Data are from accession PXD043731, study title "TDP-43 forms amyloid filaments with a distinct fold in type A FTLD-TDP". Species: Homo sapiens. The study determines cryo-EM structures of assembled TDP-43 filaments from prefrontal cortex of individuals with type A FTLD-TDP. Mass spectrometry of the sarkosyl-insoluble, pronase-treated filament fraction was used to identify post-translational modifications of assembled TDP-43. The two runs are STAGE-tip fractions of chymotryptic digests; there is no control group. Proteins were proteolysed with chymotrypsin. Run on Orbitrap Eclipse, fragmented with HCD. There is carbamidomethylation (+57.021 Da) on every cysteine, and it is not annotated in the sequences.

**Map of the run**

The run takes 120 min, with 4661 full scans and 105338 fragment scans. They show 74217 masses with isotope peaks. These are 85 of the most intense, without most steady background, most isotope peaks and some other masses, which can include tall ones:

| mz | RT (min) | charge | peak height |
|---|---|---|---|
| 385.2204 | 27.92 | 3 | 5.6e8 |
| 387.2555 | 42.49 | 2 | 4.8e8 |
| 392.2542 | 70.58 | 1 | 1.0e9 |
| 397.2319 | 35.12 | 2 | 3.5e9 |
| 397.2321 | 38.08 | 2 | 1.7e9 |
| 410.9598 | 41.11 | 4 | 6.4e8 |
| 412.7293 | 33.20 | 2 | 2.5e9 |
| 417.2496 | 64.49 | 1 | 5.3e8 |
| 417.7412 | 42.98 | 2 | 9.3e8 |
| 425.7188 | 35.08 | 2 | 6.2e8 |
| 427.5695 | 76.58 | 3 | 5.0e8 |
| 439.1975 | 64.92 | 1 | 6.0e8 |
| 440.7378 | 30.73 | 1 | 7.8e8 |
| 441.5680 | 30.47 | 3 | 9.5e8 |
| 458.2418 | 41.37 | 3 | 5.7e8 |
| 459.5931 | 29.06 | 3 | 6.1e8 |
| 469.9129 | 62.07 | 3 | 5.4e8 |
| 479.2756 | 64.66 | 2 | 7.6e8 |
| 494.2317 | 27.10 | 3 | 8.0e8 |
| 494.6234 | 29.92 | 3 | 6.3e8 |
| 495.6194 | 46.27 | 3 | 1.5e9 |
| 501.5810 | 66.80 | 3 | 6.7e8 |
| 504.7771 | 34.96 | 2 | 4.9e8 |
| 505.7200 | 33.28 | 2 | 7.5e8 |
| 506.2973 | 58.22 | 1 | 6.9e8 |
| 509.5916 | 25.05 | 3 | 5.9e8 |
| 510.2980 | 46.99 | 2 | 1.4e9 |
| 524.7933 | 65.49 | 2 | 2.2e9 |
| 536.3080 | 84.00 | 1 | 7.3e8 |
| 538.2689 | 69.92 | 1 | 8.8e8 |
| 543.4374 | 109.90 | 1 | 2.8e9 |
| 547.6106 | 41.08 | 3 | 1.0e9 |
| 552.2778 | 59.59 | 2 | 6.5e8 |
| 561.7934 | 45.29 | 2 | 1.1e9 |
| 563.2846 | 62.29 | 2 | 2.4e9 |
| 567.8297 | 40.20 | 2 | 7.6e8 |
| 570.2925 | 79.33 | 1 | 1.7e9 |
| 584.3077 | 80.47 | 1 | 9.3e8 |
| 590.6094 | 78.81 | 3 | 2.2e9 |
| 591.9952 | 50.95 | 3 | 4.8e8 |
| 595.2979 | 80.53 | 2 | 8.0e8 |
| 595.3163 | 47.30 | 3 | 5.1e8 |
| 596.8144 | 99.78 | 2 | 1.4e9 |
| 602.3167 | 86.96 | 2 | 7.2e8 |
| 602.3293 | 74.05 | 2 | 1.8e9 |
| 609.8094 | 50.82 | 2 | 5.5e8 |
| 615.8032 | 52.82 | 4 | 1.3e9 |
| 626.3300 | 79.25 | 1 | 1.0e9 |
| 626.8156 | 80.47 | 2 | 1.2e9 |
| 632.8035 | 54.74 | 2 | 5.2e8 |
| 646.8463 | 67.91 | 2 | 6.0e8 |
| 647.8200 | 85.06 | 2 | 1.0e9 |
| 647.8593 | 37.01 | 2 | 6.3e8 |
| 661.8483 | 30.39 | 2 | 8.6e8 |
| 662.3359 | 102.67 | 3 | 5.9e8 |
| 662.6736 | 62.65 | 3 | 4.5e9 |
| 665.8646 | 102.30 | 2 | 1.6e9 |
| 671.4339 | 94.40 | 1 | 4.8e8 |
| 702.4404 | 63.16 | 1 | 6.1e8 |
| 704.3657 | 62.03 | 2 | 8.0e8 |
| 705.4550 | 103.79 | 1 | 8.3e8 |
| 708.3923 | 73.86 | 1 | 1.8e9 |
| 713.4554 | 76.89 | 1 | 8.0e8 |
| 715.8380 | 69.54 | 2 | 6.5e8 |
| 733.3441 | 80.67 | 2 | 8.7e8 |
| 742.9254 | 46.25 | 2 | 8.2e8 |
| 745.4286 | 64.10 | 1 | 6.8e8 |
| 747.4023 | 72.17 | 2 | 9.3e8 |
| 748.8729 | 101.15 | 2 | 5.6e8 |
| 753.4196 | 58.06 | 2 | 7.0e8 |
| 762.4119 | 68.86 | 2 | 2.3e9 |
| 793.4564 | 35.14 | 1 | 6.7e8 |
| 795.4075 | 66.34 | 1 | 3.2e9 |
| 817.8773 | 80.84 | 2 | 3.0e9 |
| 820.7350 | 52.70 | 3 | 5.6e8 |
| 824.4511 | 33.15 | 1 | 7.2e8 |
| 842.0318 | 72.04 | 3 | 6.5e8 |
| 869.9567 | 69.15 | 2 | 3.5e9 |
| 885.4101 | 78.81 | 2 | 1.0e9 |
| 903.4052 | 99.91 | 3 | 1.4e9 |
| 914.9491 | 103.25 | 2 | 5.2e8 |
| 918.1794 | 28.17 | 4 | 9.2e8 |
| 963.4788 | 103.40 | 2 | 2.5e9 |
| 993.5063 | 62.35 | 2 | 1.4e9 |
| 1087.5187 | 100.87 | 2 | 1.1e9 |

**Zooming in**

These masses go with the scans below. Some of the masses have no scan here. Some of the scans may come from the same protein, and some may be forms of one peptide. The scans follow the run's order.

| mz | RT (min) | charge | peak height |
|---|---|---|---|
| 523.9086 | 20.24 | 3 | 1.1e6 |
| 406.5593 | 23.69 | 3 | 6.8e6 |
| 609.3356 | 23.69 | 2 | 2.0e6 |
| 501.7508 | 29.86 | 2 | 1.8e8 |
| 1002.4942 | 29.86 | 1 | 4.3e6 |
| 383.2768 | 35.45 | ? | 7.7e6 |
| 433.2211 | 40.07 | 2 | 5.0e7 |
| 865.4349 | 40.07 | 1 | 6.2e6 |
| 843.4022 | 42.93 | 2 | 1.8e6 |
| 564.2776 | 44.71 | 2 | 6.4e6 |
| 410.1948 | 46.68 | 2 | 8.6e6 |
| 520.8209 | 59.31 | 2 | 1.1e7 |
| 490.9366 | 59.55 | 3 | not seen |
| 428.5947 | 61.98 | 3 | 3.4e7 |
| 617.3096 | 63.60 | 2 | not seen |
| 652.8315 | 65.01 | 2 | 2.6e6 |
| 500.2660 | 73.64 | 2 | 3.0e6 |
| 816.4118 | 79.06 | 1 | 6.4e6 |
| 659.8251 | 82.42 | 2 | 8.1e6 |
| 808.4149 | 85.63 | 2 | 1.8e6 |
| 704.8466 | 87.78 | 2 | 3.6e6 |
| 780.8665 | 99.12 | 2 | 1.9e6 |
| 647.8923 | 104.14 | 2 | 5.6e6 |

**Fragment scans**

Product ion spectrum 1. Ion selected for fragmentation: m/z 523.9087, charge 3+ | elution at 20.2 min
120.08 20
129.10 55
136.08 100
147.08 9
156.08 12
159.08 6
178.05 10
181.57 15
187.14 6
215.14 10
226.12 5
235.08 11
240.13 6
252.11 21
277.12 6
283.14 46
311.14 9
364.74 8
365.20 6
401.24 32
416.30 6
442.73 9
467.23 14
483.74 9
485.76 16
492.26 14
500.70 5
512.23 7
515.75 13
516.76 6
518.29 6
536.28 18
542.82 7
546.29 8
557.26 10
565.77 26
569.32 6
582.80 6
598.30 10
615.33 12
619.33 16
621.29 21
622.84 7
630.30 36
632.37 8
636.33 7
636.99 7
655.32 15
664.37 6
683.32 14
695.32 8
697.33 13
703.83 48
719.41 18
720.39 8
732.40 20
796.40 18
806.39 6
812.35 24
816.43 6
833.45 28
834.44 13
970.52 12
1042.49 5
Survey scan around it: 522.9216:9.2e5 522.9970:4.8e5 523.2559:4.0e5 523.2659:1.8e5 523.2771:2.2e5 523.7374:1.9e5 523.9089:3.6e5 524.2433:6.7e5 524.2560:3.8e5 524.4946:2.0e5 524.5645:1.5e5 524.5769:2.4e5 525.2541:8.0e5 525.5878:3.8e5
Peptide: YFECHNSTDRIK (0.99)
Source protein: Protein unc-13 homolog C (UNC13C, Q8NB66)
Ions assigned:
| m/z | ion |
|---|---|
| 120.08 | immonium F |
| 129.10 | y1-H2O |
| 136.08 | immonium Y |
| 252.11 | int. HN |
| 277.12 | int. FE |
| 283.14 | a2 |
| 311.14 | b2 |
| 416.30 | y3 |
| 485.76 | y8++ |
| 557.26 | y9-NH3++ |
| 565.77 | y9++ |
| 621.29 | y10-H2O++ |
| 630.30 | y10++ |
| 632.37 | y5 |
| 695.32 | y11-NH3++ |
| 703.83 | y11++ |
| 719.41 | y6 |
| 816.43 | y7-NH3 |
| 833.45 | y7 |
| 970.52 | y8 |

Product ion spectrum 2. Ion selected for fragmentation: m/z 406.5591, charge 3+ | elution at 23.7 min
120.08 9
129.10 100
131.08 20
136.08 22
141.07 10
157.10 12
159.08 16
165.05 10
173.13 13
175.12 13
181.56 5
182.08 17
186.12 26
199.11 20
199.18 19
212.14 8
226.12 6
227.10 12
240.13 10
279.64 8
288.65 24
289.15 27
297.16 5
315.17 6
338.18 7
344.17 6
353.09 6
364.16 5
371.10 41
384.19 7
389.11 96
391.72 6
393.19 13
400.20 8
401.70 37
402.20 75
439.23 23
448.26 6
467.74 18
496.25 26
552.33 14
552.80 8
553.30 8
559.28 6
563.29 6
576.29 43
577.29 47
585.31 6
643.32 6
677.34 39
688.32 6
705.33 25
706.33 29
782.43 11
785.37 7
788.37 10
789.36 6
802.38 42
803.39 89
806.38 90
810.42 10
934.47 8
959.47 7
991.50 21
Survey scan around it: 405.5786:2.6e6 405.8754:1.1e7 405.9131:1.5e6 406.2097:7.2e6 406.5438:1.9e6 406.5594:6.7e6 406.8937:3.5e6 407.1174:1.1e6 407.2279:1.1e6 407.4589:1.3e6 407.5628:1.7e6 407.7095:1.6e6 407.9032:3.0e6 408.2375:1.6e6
Peptide: ILGKENRPGAY (0.99)
Source protein: Protein unc-13 homolog C (UNC13C, Q8NB66)
Ions assigned:
| m/z | ion |
|---|---|
| 136.08 | immonium Y |
| 182.08 | y1 |
| 199.18 | a2 |
| 226.12 | int. PGA |
| 297.16 | int. GKE-H2O |
| 315.17 | int. GKE |
| 400.20 | int. ENR |
| 467.74 | y8++ |
| 496.25 | y9++ |
| 552.80 | y10++ |
| 553.30 | y10++ 13C |
| 563.29 | y5 |
| 677.34 | y6 |
| 788.37 | y7-H2O |
| 789.36 | y7-NH3 |
| 806.38 | y7 |
| 934.47 | y8 |
| 991.50 | y9 |

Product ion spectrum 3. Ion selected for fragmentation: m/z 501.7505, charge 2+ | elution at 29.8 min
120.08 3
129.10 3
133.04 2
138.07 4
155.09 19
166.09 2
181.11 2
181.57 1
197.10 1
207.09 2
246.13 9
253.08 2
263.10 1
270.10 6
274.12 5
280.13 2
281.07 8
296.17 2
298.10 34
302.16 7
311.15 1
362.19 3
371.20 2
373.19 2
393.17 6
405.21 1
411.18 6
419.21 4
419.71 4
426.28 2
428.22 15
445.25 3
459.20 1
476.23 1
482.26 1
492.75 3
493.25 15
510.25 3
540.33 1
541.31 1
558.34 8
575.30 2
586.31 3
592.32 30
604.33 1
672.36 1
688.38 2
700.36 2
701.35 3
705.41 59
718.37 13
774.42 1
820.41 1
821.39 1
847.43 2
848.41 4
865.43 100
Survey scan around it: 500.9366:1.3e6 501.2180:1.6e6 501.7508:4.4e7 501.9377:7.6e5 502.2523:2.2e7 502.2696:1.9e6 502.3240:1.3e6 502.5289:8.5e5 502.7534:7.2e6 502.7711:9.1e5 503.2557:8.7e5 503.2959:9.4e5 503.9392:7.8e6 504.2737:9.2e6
Peptide: HCIVGRNF (0.99)
Source protein: Dynein light chain 2, cytoplasmic (DYNLL2, Q96FJ2) (or a close relative)
Ions assigned:
| m/z | ion |
|---|---|
| 120.08 | immonium F |
| 133.04 | immonium C(cam) |
| 166.09 | y1 |
| 246.13 | int. CI-CO |
| 263.10 | y2-NH3 |
| 270.10 | a2 |
| 274.12 | int. CI |
| 280.13 | y2 |
| 298.10 | b2 |
| 362.19 | b6++ |
| 373.19 | int. CIV |
| 393.17 | b3-H2O |
| 411.18 | b3 |
| 419.21 | b7++ |
| 426.28 | int. IVGR |
| 476.23 | y4-NH3 |
| 482.26 | a4 |
| 492.75 | parent-H2O++ |
| 493.25 | y4 |
| 510.25 | b4 |
| 575.30 | y5-NH3 |
| 592.32 | y5 |
| 688.38 | y6-NH3 |
| 705.41 | y6 |
| 848.41 | y7-NH3 |
| 865.43 | y7 |

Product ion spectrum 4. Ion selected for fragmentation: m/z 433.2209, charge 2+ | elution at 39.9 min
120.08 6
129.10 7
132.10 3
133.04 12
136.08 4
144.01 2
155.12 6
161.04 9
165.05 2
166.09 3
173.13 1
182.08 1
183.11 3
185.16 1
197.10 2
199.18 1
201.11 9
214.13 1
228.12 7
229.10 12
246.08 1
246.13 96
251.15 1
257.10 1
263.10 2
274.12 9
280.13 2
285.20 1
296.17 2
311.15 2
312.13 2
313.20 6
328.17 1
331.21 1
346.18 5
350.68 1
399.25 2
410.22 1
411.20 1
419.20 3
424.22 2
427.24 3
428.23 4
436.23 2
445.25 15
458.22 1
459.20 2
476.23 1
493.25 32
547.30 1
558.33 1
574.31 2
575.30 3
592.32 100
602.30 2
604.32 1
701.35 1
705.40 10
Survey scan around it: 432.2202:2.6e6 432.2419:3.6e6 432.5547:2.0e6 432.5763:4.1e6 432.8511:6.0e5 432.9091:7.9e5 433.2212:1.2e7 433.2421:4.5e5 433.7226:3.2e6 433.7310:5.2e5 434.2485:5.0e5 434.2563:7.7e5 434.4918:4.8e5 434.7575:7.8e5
Against scan 3, the neutral mass is about 137.06 Da lighter. The peaks in common include scan 3's y1, y2, y4, y5 and y6. Moved by the same mass, divided by the ion's charge: that scan's b3 to 274.12 (b2 here), b7++ to 350.68 (b6++ here).
Peptide: CIVGRNF (0.99)
Source protein: Dynein light chain 2, cytoplasmic (DYNLL2, Q96FJ2) (or a close relative)
Ions assigned:
| m/z | ion |
|---|---|
| 120.08 | immonium F |
| 133.04 | a1 |
| 166.09 | y1 |
| 214.13 | int. GR |
| 246.13 | a2 |
| 263.10 | y2-NH3 |
| 274.12 | b2 |
| 280.13 | y2 |
| 313.20 | int. VGR |
| 328.17 | int. GRN |
| 350.68 | b6++ |
| 419.20 | y3-NH3 |
| 424.22 | parent-H2O++ |
| 427.24 | int. VGRN |
| 436.23 | y3 |
| 476.23 | y4-NH3 |
| 493.25 | y4 |
| 575.30 | y5-NH3 |
| 592.32 | y5 |
| 705.40 | y6 |

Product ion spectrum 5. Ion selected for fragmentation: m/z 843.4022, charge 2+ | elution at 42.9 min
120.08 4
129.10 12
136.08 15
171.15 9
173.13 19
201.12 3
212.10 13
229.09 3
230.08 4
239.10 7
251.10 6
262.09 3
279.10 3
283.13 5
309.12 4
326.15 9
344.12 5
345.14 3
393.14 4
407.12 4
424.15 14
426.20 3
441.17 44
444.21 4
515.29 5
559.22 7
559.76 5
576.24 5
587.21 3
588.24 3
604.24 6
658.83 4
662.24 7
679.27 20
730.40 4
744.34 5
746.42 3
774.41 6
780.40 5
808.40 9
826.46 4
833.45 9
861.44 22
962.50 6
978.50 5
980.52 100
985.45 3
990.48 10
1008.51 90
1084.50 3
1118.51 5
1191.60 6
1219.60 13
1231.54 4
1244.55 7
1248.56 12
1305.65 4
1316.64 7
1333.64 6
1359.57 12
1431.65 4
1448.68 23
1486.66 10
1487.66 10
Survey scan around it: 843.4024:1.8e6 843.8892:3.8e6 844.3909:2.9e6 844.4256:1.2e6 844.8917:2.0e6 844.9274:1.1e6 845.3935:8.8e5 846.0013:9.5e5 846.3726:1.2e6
Peptide: VVKDCVRACLDSTY (0.90)
Source protein: Protein unc-13 homolog C (UNC13C, Q8NB66)
Ions assigned:
| m/z | ion |
|---|---|
| 136.08 | immonium Y |
| 171.15 | a2 |
| 283.13 | y2 |
| 658.83 | b11++ |
| 744.34 | y12++ |
| 985.45 | y8 |
| 1084.50 | y9 |
| 1244.55 | y10 |
| 1316.64 | b11 |
| 1359.57 | y11 |
| 1487.66 | y12 |

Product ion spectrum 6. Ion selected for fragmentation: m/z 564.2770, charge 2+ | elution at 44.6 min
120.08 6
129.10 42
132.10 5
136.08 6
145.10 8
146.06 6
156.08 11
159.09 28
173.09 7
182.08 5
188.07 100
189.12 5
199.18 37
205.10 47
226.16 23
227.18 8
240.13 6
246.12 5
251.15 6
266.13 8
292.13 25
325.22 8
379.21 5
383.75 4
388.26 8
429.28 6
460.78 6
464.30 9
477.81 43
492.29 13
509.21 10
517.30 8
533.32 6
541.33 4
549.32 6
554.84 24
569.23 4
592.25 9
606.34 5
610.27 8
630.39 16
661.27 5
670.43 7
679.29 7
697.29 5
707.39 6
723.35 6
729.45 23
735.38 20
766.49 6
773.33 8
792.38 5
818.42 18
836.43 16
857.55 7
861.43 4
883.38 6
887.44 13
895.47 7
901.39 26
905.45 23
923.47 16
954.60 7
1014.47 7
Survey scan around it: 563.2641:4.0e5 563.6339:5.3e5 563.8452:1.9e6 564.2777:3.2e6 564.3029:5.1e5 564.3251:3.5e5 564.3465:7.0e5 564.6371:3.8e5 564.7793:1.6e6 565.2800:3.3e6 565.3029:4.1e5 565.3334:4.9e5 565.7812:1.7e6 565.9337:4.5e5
Peptide: IIGAHGGETSW (0.99)
Source protein: Myelin and lymphocyte protein (MAL, P21145)
Ions assigned:
| m/z | ion |
|---|---|
| 159.09 | immonium W |
| 199.18 | a2 |
| 205.10 | y1 |
| 227.18 | b2 |
| 266.13 | int. GAH |
| 292.13 | y2 |
| 379.21 | int. IGAH |
| 464.30 | a5 |
| 492.29 | b5 |
| 549.32 | b6 |
| 606.34 | b7 |
| 707.39 | a8 |
| 735.38 | b8 |
| 773.33 | y7 |
| 818.42 | b9-H2O |
| 836.43 | b9 |
| 883.38 | y9-H2O |
| 895.47 | a10 |
| 901.39 | y9 |
| 905.45 | b10-H2O |
| 923.47 | b10 |
| 1014.47 | y10 |

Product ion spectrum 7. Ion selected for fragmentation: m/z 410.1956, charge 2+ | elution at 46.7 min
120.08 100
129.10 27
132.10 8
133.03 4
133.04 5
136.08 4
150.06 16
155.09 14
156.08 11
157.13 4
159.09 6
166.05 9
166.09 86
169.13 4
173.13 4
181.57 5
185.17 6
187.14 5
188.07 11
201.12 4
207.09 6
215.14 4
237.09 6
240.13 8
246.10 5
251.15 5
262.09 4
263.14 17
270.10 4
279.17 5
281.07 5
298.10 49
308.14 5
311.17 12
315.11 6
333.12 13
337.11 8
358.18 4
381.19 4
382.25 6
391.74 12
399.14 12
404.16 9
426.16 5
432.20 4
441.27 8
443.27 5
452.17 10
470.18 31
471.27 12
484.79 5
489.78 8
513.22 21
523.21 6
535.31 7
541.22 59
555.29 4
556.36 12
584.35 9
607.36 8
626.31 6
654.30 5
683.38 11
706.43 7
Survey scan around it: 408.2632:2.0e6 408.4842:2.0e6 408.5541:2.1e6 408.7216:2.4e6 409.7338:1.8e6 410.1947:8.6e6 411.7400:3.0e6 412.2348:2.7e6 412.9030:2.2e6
Peptide: HCTAALF (0.90)
Source protein: Myelin and lymphocyte protein (MAL, P21145)
Ions assigned:
| m/z | ion |
|---|---|
| 120.08 | immonium F |
| 133.04 | immonium C(cam) |
| 166.09 | y1 |
| 262.09 | int. CT |
| 270.10 | a2 |
| 279.17 | y2 |
| 298.10 | b2 |
| 315.11 | int. CTA-H2O |
| 333.12 | int. CTA |
| 399.14 | b3 |
| 404.16 | int. CTAA |
| 452.17 | b4-H2O |
| 470.18 | b4 |
| 513.22 | a5 |
| 523.21 | b5-H2O |
| 541.22 | b5 |
| 626.31 | a6 |
| 654.30 | b6 |

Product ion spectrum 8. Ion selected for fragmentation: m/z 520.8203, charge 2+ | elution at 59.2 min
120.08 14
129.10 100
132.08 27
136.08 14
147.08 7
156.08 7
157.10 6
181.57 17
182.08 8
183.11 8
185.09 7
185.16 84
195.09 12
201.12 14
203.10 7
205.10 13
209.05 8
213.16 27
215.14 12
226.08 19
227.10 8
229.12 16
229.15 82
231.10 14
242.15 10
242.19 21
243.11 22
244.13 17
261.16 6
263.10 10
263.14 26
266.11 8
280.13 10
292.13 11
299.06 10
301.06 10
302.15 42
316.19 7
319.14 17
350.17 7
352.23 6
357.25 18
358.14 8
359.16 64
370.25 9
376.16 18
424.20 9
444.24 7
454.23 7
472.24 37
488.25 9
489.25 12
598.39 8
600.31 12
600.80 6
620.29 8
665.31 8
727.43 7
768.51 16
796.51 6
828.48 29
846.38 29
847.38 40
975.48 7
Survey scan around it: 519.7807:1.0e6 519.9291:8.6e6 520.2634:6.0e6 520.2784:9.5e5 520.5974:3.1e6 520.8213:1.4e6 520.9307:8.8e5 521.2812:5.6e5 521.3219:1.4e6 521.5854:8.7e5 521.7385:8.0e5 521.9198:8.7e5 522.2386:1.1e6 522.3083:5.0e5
Peptide: VITEQLKPL (0.99)
Source protein: Acid ceramidase (ASAH1, Q13510)
Ions assigned:
| m/z | ion |
|---|---|
| 185.16 | a2 |
| 213.16 | b2 |
| 229.15 | y2 |
| 357.25 | y3 |
| 359.16 | int. TEQ |
| 370.25 | int. QLK |
| 472.24 | int. ITEQ |
| 598.39 | y5 |
| 727.43 | y6 |
| 828.48 | y7 |
Probable second peptide in the scan: NQVEIKPEMIGHY (3+, m/z 519.93): y1 182.08, b2 243.11, y2 319.14, y3 376.16, y4 489.25, y5 620.29, y7 846.38

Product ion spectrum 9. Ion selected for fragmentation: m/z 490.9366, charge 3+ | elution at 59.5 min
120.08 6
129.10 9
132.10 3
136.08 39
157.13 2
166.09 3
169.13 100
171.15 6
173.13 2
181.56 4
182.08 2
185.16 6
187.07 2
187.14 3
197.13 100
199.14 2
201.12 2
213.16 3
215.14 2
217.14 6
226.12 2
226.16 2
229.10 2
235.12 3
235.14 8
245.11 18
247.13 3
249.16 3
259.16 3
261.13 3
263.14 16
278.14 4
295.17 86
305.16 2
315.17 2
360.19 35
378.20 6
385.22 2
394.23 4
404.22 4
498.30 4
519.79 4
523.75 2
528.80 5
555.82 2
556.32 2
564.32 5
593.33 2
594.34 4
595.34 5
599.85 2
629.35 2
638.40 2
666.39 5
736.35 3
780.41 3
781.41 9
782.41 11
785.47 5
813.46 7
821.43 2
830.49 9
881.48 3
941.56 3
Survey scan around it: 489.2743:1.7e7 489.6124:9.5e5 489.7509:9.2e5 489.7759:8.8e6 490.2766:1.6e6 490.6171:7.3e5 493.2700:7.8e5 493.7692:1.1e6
Peptide: VRELPAFKDAVPE (0.90)
Source protein: Protein unc-13 homolog C (UNC13C, Q8NB66)
Ions assigned:
| m/z | ion |
|---|---|
| 120.08 | b2-NH3++ |
| 245.11 | y2 |
| 385.22 | b3 |
| 498.30 | b4 |
| 519.79 | b9-H2O++ |
| 528.80 | b9++ |
| 564.32 | b10++ |
| 638.40 | a6 |
| 666.39 | b6 |
| 785.47 | a7 |
| 813.46 | b7 |
| 941.56 | b8 |

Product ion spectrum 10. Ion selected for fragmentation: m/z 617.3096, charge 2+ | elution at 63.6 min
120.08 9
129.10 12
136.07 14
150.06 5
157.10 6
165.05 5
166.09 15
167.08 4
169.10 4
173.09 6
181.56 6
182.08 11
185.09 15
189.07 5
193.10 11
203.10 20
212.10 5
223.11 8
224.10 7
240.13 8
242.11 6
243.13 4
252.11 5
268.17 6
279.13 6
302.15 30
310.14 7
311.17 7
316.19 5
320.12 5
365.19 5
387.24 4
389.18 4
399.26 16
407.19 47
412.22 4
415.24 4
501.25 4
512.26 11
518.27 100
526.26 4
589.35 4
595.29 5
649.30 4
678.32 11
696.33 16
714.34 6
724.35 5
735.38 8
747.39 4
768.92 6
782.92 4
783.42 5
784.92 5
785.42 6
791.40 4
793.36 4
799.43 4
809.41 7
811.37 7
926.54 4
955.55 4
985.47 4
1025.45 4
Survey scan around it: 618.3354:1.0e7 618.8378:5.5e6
Peptide: PAAATGGSTLPSGF (0.99)
Source protein: Myelin and lymphocyte protein (MAL, P21145)
Ions assigned:
| m/z | ion |
|---|---|
| 120.08 | immonium F |
| 166.09 | y1 |
| 169.10 | b2 |
| 223.11 | y2 |
| 224.10 | int. PSG-H2O |
| 240.13 | b3 |
| 242.11 | int. PSG |
| 310.14 | y3 |
| 311.17 | b4 |
| 389.18 | y4-H2O |
| 407.19 | y4 |
| 412.22 | b5 |
| 526.26 | b7 |
| 595.29 | b8-H2O |
| 696.33 | b9-H2O |
| 714.34 | b9 |
| 809.41 | b10-H2O |

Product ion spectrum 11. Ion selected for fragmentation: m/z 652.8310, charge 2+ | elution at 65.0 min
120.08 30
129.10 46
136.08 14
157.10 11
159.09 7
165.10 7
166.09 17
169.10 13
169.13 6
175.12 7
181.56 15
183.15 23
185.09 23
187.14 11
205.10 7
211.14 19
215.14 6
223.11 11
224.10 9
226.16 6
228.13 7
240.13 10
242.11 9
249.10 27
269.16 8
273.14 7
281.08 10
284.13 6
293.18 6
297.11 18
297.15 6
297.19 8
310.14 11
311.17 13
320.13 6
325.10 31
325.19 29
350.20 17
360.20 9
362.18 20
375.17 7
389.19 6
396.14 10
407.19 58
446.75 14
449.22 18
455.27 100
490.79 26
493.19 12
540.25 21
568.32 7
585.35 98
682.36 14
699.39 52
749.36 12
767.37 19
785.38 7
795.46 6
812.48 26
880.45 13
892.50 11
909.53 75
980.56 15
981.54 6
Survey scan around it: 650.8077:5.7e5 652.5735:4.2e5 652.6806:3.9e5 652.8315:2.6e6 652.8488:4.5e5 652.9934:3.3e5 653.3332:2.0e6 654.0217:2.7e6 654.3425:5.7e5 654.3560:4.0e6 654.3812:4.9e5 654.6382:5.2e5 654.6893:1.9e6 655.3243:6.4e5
Compared with scan 10, this peptide measures about 71.04 Da heavier. Recurring here: scan 10's y1, y2, y3 and y4. Shifted by that mass: scan 10's b2 to 240.13 (b3 here), b3 to 311.17 (b4 here), b9 to 785.38 (b10 here).
Peptide: APAAATGGSTLPSGF (0.99)
Source protein: Myelin and lymphocyte protein (MAL, P21145)
Ions assigned:
| m/z | ion |
|---|---|
| 120.08 | immonium F |
| 166.09 | y1 |
| 169.10 | b2 |
| 205.10 | y2-H2O |
| 223.11 | y2 |
| 240.13 | b3 |
| 310.14 | y3 |
| 311.17 | b4 |
| 389.19 | y4-H2O |
| 407.19 | y4 |
| 767.37 | b10-H2O |
| 785.38 | b10 |
| 880.45 | b11-H2O |

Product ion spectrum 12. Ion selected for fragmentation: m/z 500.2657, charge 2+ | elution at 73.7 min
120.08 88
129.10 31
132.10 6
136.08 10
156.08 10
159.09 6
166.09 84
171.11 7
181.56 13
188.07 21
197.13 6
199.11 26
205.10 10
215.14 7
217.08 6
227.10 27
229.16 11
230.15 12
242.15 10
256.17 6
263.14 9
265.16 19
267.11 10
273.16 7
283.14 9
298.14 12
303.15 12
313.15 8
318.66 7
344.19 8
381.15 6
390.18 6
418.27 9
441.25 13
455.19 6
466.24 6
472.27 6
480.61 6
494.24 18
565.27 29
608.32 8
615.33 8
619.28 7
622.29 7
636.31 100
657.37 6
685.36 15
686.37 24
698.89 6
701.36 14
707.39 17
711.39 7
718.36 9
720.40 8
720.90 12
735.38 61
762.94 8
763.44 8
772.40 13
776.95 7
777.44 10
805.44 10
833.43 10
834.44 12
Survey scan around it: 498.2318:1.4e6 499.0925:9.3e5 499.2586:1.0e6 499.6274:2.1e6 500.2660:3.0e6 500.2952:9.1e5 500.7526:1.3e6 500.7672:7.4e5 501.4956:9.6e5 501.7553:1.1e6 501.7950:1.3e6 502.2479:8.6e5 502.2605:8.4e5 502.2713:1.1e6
Peptide: HENIAAVVF (0.99)
Source protein: Myelin and lymphocyte protein (MAL, P21145)
Ions assigned:
| m/z | ion |
|---|---|
| 120.08 | immonium F |
| 166.09 | y1 |
| 171.11 | int. AV |
| 242.15 | int. AAV |
| 256.17 | int. IAA |
| 265.16 | y2 |
| 267.11 | b2 |
| 283.14 | b5++ |
| 318.66 | b6++ |
| 381.15 | b3 |
| 466.24 | a4 |
| 494.24 | b4 |
| 565.27 | b5 |
| 608.32 | a6 |
| 619.28 | b6-NH3 |
| 636.31 | b6 |
| 707.39 | a7 |
| 718.36 | b7-NH3 |
| 735.38 | b7 |
| 834.44 | b8 |

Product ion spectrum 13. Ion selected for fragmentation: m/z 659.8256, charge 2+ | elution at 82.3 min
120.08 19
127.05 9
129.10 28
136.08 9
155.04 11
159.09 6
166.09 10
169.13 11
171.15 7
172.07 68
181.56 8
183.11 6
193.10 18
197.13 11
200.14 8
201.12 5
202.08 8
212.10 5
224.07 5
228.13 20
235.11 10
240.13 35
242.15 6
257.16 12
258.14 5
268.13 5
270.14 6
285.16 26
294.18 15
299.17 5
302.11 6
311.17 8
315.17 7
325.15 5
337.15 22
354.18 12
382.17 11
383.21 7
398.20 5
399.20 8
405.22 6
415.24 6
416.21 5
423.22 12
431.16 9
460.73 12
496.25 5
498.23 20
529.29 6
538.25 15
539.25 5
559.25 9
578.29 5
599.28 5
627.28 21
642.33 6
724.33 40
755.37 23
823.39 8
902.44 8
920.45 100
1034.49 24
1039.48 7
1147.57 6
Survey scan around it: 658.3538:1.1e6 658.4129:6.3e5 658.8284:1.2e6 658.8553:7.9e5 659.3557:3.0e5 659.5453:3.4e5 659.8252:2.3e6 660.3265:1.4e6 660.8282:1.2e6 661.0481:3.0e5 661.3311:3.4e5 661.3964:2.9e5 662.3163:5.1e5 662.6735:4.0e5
Peptide: GNLNPVWDEKF (0.99)
Source protein: Protein unc-13 homolog C (UNC13C, Q8NB66)
Ions assigned:
| m/z | ion |
|---|---|
| 120.08 | immonium F |
| 155.04 | b2-NH3 |
| 159.09 | immonium W |
| 166.09 | y1 |
| 169.13 | int. PV-CO |
| 172.07 | b2 |
| 197.13 | int. PV |
| 200.14 | int. NL-CO |
| 212.10 | int. NP |
| 228.13 | int. NL |
| 240.13 | int. EK-H2O |
| 257.16 | a3 |
| 258.14 | int. EK |
| 268.13 | b3-NH3 |
| 285.16 | b3 |
| 294.18 | y2 |
| 302.11 | int. WD |
| 311.17 | int. NPV |
| 382.17 | b4-NH3 |
| 383.21 | int. PVW |
| 399.20 | b4 |
| 405.22 | y3-H2O |
| 423.22 | y3 |
| 431.16 | int. WDE |
| 460.73 | y7++ |
| 496.25 | b5 |
| 498.23 | int. PVWD |
| 538.25 | y4 |
| 559.25 | int. WDEK |
| 578.29 | b6-NH3 |
| 627.28 | int. PVWDE |
| 724.33 | y5 |
| 755.37 | int. PVWDEK |
| 823.39 | y6 |
| 902.44 | y7-H2O |
| 920.45 | y7 |
| 1034.49 | y8 |
| 1147.57 | y9 |

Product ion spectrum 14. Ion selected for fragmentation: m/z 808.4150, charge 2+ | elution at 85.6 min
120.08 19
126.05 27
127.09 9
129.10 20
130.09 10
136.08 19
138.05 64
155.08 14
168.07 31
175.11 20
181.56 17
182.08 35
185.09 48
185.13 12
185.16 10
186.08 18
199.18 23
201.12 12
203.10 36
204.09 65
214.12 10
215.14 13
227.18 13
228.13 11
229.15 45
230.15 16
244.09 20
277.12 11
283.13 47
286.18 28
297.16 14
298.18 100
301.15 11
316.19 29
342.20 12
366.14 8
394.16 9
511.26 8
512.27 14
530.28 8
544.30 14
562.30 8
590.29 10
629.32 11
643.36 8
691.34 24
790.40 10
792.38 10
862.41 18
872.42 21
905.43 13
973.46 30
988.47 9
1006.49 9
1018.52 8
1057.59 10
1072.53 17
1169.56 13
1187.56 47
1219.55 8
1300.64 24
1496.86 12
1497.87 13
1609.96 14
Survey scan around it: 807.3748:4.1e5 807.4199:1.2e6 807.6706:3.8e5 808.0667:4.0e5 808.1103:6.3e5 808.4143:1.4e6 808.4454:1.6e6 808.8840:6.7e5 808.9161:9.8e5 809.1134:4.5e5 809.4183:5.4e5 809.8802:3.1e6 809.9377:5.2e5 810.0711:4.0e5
Peptide: TTLIDVTKGQFETY (0.99)
Source protein: Acid ceramidase (ASAH1, Q13510)
Ions assigned:
| m/z | ion |
|---|---|
| 120.08 | immonium F |
| 136.08 | immonium Y |
| 175.11 | a2 |
| 182.08 | y1 |
| 185.09 | b2-H2O |
| 199.18 | int. LI-CO |
| 201.12 | int. VT |
| 203.10 | b2 |
| 215.14 | int. TL |
| 227.18 | int. LI |
| 230.15 | int. TK |
| 277.12 | int. FE |
| 283.13 | y2 |
| 298.18 | b3-H2O |
| 316.19 | b3 |
| 342.20 | int. LID |
| 394.16 | y3-H2O |
| 544.30 | b5 |
| 643.36 | b6 |
| 872.42 | y7 |
| 973.46 | y8 |
| 1057.59 | b10 |
| 1072.53 | y9 |
| 1169.56 | y10-H2O |
| 1187.56 | y10 |
| 1300.64 | y11 |

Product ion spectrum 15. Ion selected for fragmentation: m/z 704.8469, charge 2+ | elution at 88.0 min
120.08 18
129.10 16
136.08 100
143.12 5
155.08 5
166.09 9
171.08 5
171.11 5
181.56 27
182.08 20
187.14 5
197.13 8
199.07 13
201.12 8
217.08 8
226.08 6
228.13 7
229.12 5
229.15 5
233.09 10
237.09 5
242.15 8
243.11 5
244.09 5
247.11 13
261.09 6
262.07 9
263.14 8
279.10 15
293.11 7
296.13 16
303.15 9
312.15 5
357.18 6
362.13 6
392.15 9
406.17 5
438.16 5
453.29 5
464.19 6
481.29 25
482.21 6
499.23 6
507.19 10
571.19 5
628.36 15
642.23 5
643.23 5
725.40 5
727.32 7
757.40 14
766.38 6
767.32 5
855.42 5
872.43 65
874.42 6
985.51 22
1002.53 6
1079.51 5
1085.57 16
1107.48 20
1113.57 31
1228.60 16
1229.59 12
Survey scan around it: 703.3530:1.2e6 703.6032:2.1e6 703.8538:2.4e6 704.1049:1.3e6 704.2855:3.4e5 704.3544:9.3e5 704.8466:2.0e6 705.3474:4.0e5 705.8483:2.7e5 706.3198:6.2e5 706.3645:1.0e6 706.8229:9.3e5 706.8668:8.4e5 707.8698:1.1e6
Peptide: RGPGIFEDLQNY (0.99)
Source protein: Thioredoxin-related transmembrane protein 4 (TMX4, Q9H1E5)
Ions assigned:
| m/z | ion |
|---|---|
| 120.08 | immonium F |
| 136.08 | immonium Y |
| 143.12 | int. GI-CO |
| 155.08 | int. GP |
| 171.11 | int. GI |
| 182.08 | y1 |
| 201.12 | int. DL-CO |
| 229.12 | int. DL |
| 242.15 | int. LQ |
| 279.10 | y2-NH3 |
| 296.13 | y2 |
| 357.18 | int. DLQ |
| 392.15 | int. FED |
| 453.29 | a5 |
| 481.29 | b5 |
| 628.36 | b6 |
| 757.40 | b7 |
| 872.43 | b8 |
| 985.51 | b9 |
| 1085.57 | a10 |
| 1113.57 | b10 |

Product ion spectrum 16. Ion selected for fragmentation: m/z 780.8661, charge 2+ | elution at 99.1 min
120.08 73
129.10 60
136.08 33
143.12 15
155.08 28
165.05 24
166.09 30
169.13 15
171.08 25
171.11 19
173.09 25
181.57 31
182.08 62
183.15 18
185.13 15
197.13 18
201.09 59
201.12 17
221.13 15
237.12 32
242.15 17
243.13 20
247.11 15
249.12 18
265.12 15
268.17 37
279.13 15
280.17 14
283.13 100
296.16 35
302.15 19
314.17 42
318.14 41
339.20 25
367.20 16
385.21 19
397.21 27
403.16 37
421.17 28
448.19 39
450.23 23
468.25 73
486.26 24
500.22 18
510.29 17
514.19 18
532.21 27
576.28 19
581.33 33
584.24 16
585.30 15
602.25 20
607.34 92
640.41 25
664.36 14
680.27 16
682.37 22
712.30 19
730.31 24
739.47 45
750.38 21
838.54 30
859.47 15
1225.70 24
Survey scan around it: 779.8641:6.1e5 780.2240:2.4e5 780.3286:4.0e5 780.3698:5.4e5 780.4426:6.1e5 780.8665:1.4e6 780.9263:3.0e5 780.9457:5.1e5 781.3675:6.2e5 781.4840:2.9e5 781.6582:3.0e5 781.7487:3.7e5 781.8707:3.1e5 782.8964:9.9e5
Peptide: EALATITMQDGFTY (0.99)
Source protein: Myelin and lymphocyte protein (MAL, P21145)
Ions assigned:
| m/z | ion |
|---|---|
| 120.08 | immonium F |
| 136.08 | immonium Y |
| 173.09 | a2 |
| 182.08 | y1 |
| 201.09 | b2 |
| 265.12 | y2-H2O |
| 283.13 | y2 |
| 296.16 | b3-H2O |
| 314.17 | b3 |
| 367.20 | b4-H2O |
| 385.21 | b4 |
| 421.17 | int. DGFT |
| 448.19 | int. QDGF |
| 468.25 | b5-H2O |
| 486.26 | b5 |
| 581.33 | b6-H2O |
| 584.24 | y5-H2O |
| 602.25 | y5 |
| 682.37 | b7-H2O |
| 712.30 | y6-H2O |
| 730.31 | y6 |

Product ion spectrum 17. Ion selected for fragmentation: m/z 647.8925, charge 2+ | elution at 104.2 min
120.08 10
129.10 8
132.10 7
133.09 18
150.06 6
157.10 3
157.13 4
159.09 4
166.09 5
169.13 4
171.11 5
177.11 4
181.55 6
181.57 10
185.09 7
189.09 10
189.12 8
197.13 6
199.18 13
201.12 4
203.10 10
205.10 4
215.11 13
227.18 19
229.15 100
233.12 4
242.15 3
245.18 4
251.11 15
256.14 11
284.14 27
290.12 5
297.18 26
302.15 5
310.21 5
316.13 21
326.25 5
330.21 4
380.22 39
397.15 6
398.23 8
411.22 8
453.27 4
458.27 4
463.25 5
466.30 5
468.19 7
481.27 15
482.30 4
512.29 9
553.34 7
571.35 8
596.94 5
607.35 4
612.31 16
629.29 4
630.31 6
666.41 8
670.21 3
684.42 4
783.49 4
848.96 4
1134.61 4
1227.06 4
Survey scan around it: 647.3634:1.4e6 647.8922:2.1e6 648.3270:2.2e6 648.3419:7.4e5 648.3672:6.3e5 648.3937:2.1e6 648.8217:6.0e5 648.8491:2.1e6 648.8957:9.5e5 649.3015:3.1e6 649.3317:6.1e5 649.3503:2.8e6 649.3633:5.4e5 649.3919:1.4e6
Peptide: ILVASSLVPWPL (0.99)
Source protein: Myelin and lymphocyte protein (MAL, P21145)
Ions assigned:
| m/z | ion |
|---|---|
| 132.10 | y1 |
| 159.09 | immonium W |
| 199.18 | a2 |
| 227.18 | b2 |
| 229.15 | y2 |
| 310.21 | int. LVP |
| 326.25 | b3 |
| 466.30 | b5-H2O |
| 512.29 | y4 |
| 553.34 | b6-H2O |
| 571.35 | b6 |
| 666.41 | b7-H2O |
| 684.42 | b7 |
| 783.49 | b8 |

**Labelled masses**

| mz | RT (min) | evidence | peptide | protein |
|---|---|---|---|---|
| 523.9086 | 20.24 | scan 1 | YFECHNSTDRIK | UNC13C |
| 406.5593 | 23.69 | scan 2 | ILGKENRPGAY | UNC13C |
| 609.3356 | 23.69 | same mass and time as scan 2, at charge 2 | ILGKENRPGAY | UNC13C |
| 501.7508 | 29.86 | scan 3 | HCIVGRNF | DYNLL2 (or a close relative) |
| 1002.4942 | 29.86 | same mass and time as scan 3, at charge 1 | HCIVGRNF | DYNLL2 (or a close relative) |
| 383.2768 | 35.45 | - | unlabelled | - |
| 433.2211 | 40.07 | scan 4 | CIVGRNF | DYNLL2 (or a close relative) |
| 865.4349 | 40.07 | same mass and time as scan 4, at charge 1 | CIVGRNF | DYNLL2 (or a close relative) |
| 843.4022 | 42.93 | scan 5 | VVKDCVRACLDSTY | UNC13C |
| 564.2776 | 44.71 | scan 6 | IIGAHGGETSW | MAL |
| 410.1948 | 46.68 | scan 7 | HCTAALF | MAL |
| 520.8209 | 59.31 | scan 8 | VITEQLKPL | ASAH1 |
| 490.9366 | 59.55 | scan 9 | VRELPAFKDAVPE | UNC13C |
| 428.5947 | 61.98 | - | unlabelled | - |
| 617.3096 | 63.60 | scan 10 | PAAATGGSTLPSGF | MAL |
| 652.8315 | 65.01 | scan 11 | APAAATGGSTLPSGF | MAL |
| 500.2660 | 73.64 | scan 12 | HENIAAVVF | MAL |
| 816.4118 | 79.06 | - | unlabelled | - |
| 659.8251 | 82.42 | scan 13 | GNLNPVWDEKF | UNC13C |
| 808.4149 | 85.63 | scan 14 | TTLIDVTKGQFETY | ASAH1 |
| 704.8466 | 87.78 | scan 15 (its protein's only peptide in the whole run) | RGPGIFEDLQNY | TMX4 (rests on one peptide) |
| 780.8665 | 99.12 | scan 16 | EALATITMQDGFTY | MAL |
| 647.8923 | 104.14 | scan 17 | ILVASSLVPWPL | MAL |

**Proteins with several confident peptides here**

- Scans 1, 2, 5, 9 and 13: 5 peptides of Protein unc-13 homolog C (UNC13C, Q8NB66). These scans cover residues 1261-1283, 1541-1554, 1672-1684 and 2121-2131 of its 2214 residues.
- Scans 3 and 4: 2 peptides of Dynein light chain 2, cytoplasmic (DYNLL2, Q96FJ2). These scans cover residues 55-62 of its 89 residues. Each could also come from a close relative.
- Scans 6, 7, 10, 11, 12, 16 and 17: 7 peptides of Myelin and lymphocyte protein (MAL, P21145). These scans cover residues 2-16, 39-50, 74-84, 92-98, 106-119 and 123-131 of its 153 residues.
- Scans 8 and 14: 2 peptides of Acid ceramidase (ASAH1, Q13510). These scans cover residues 177-185 and 371-384 of its 395 residues.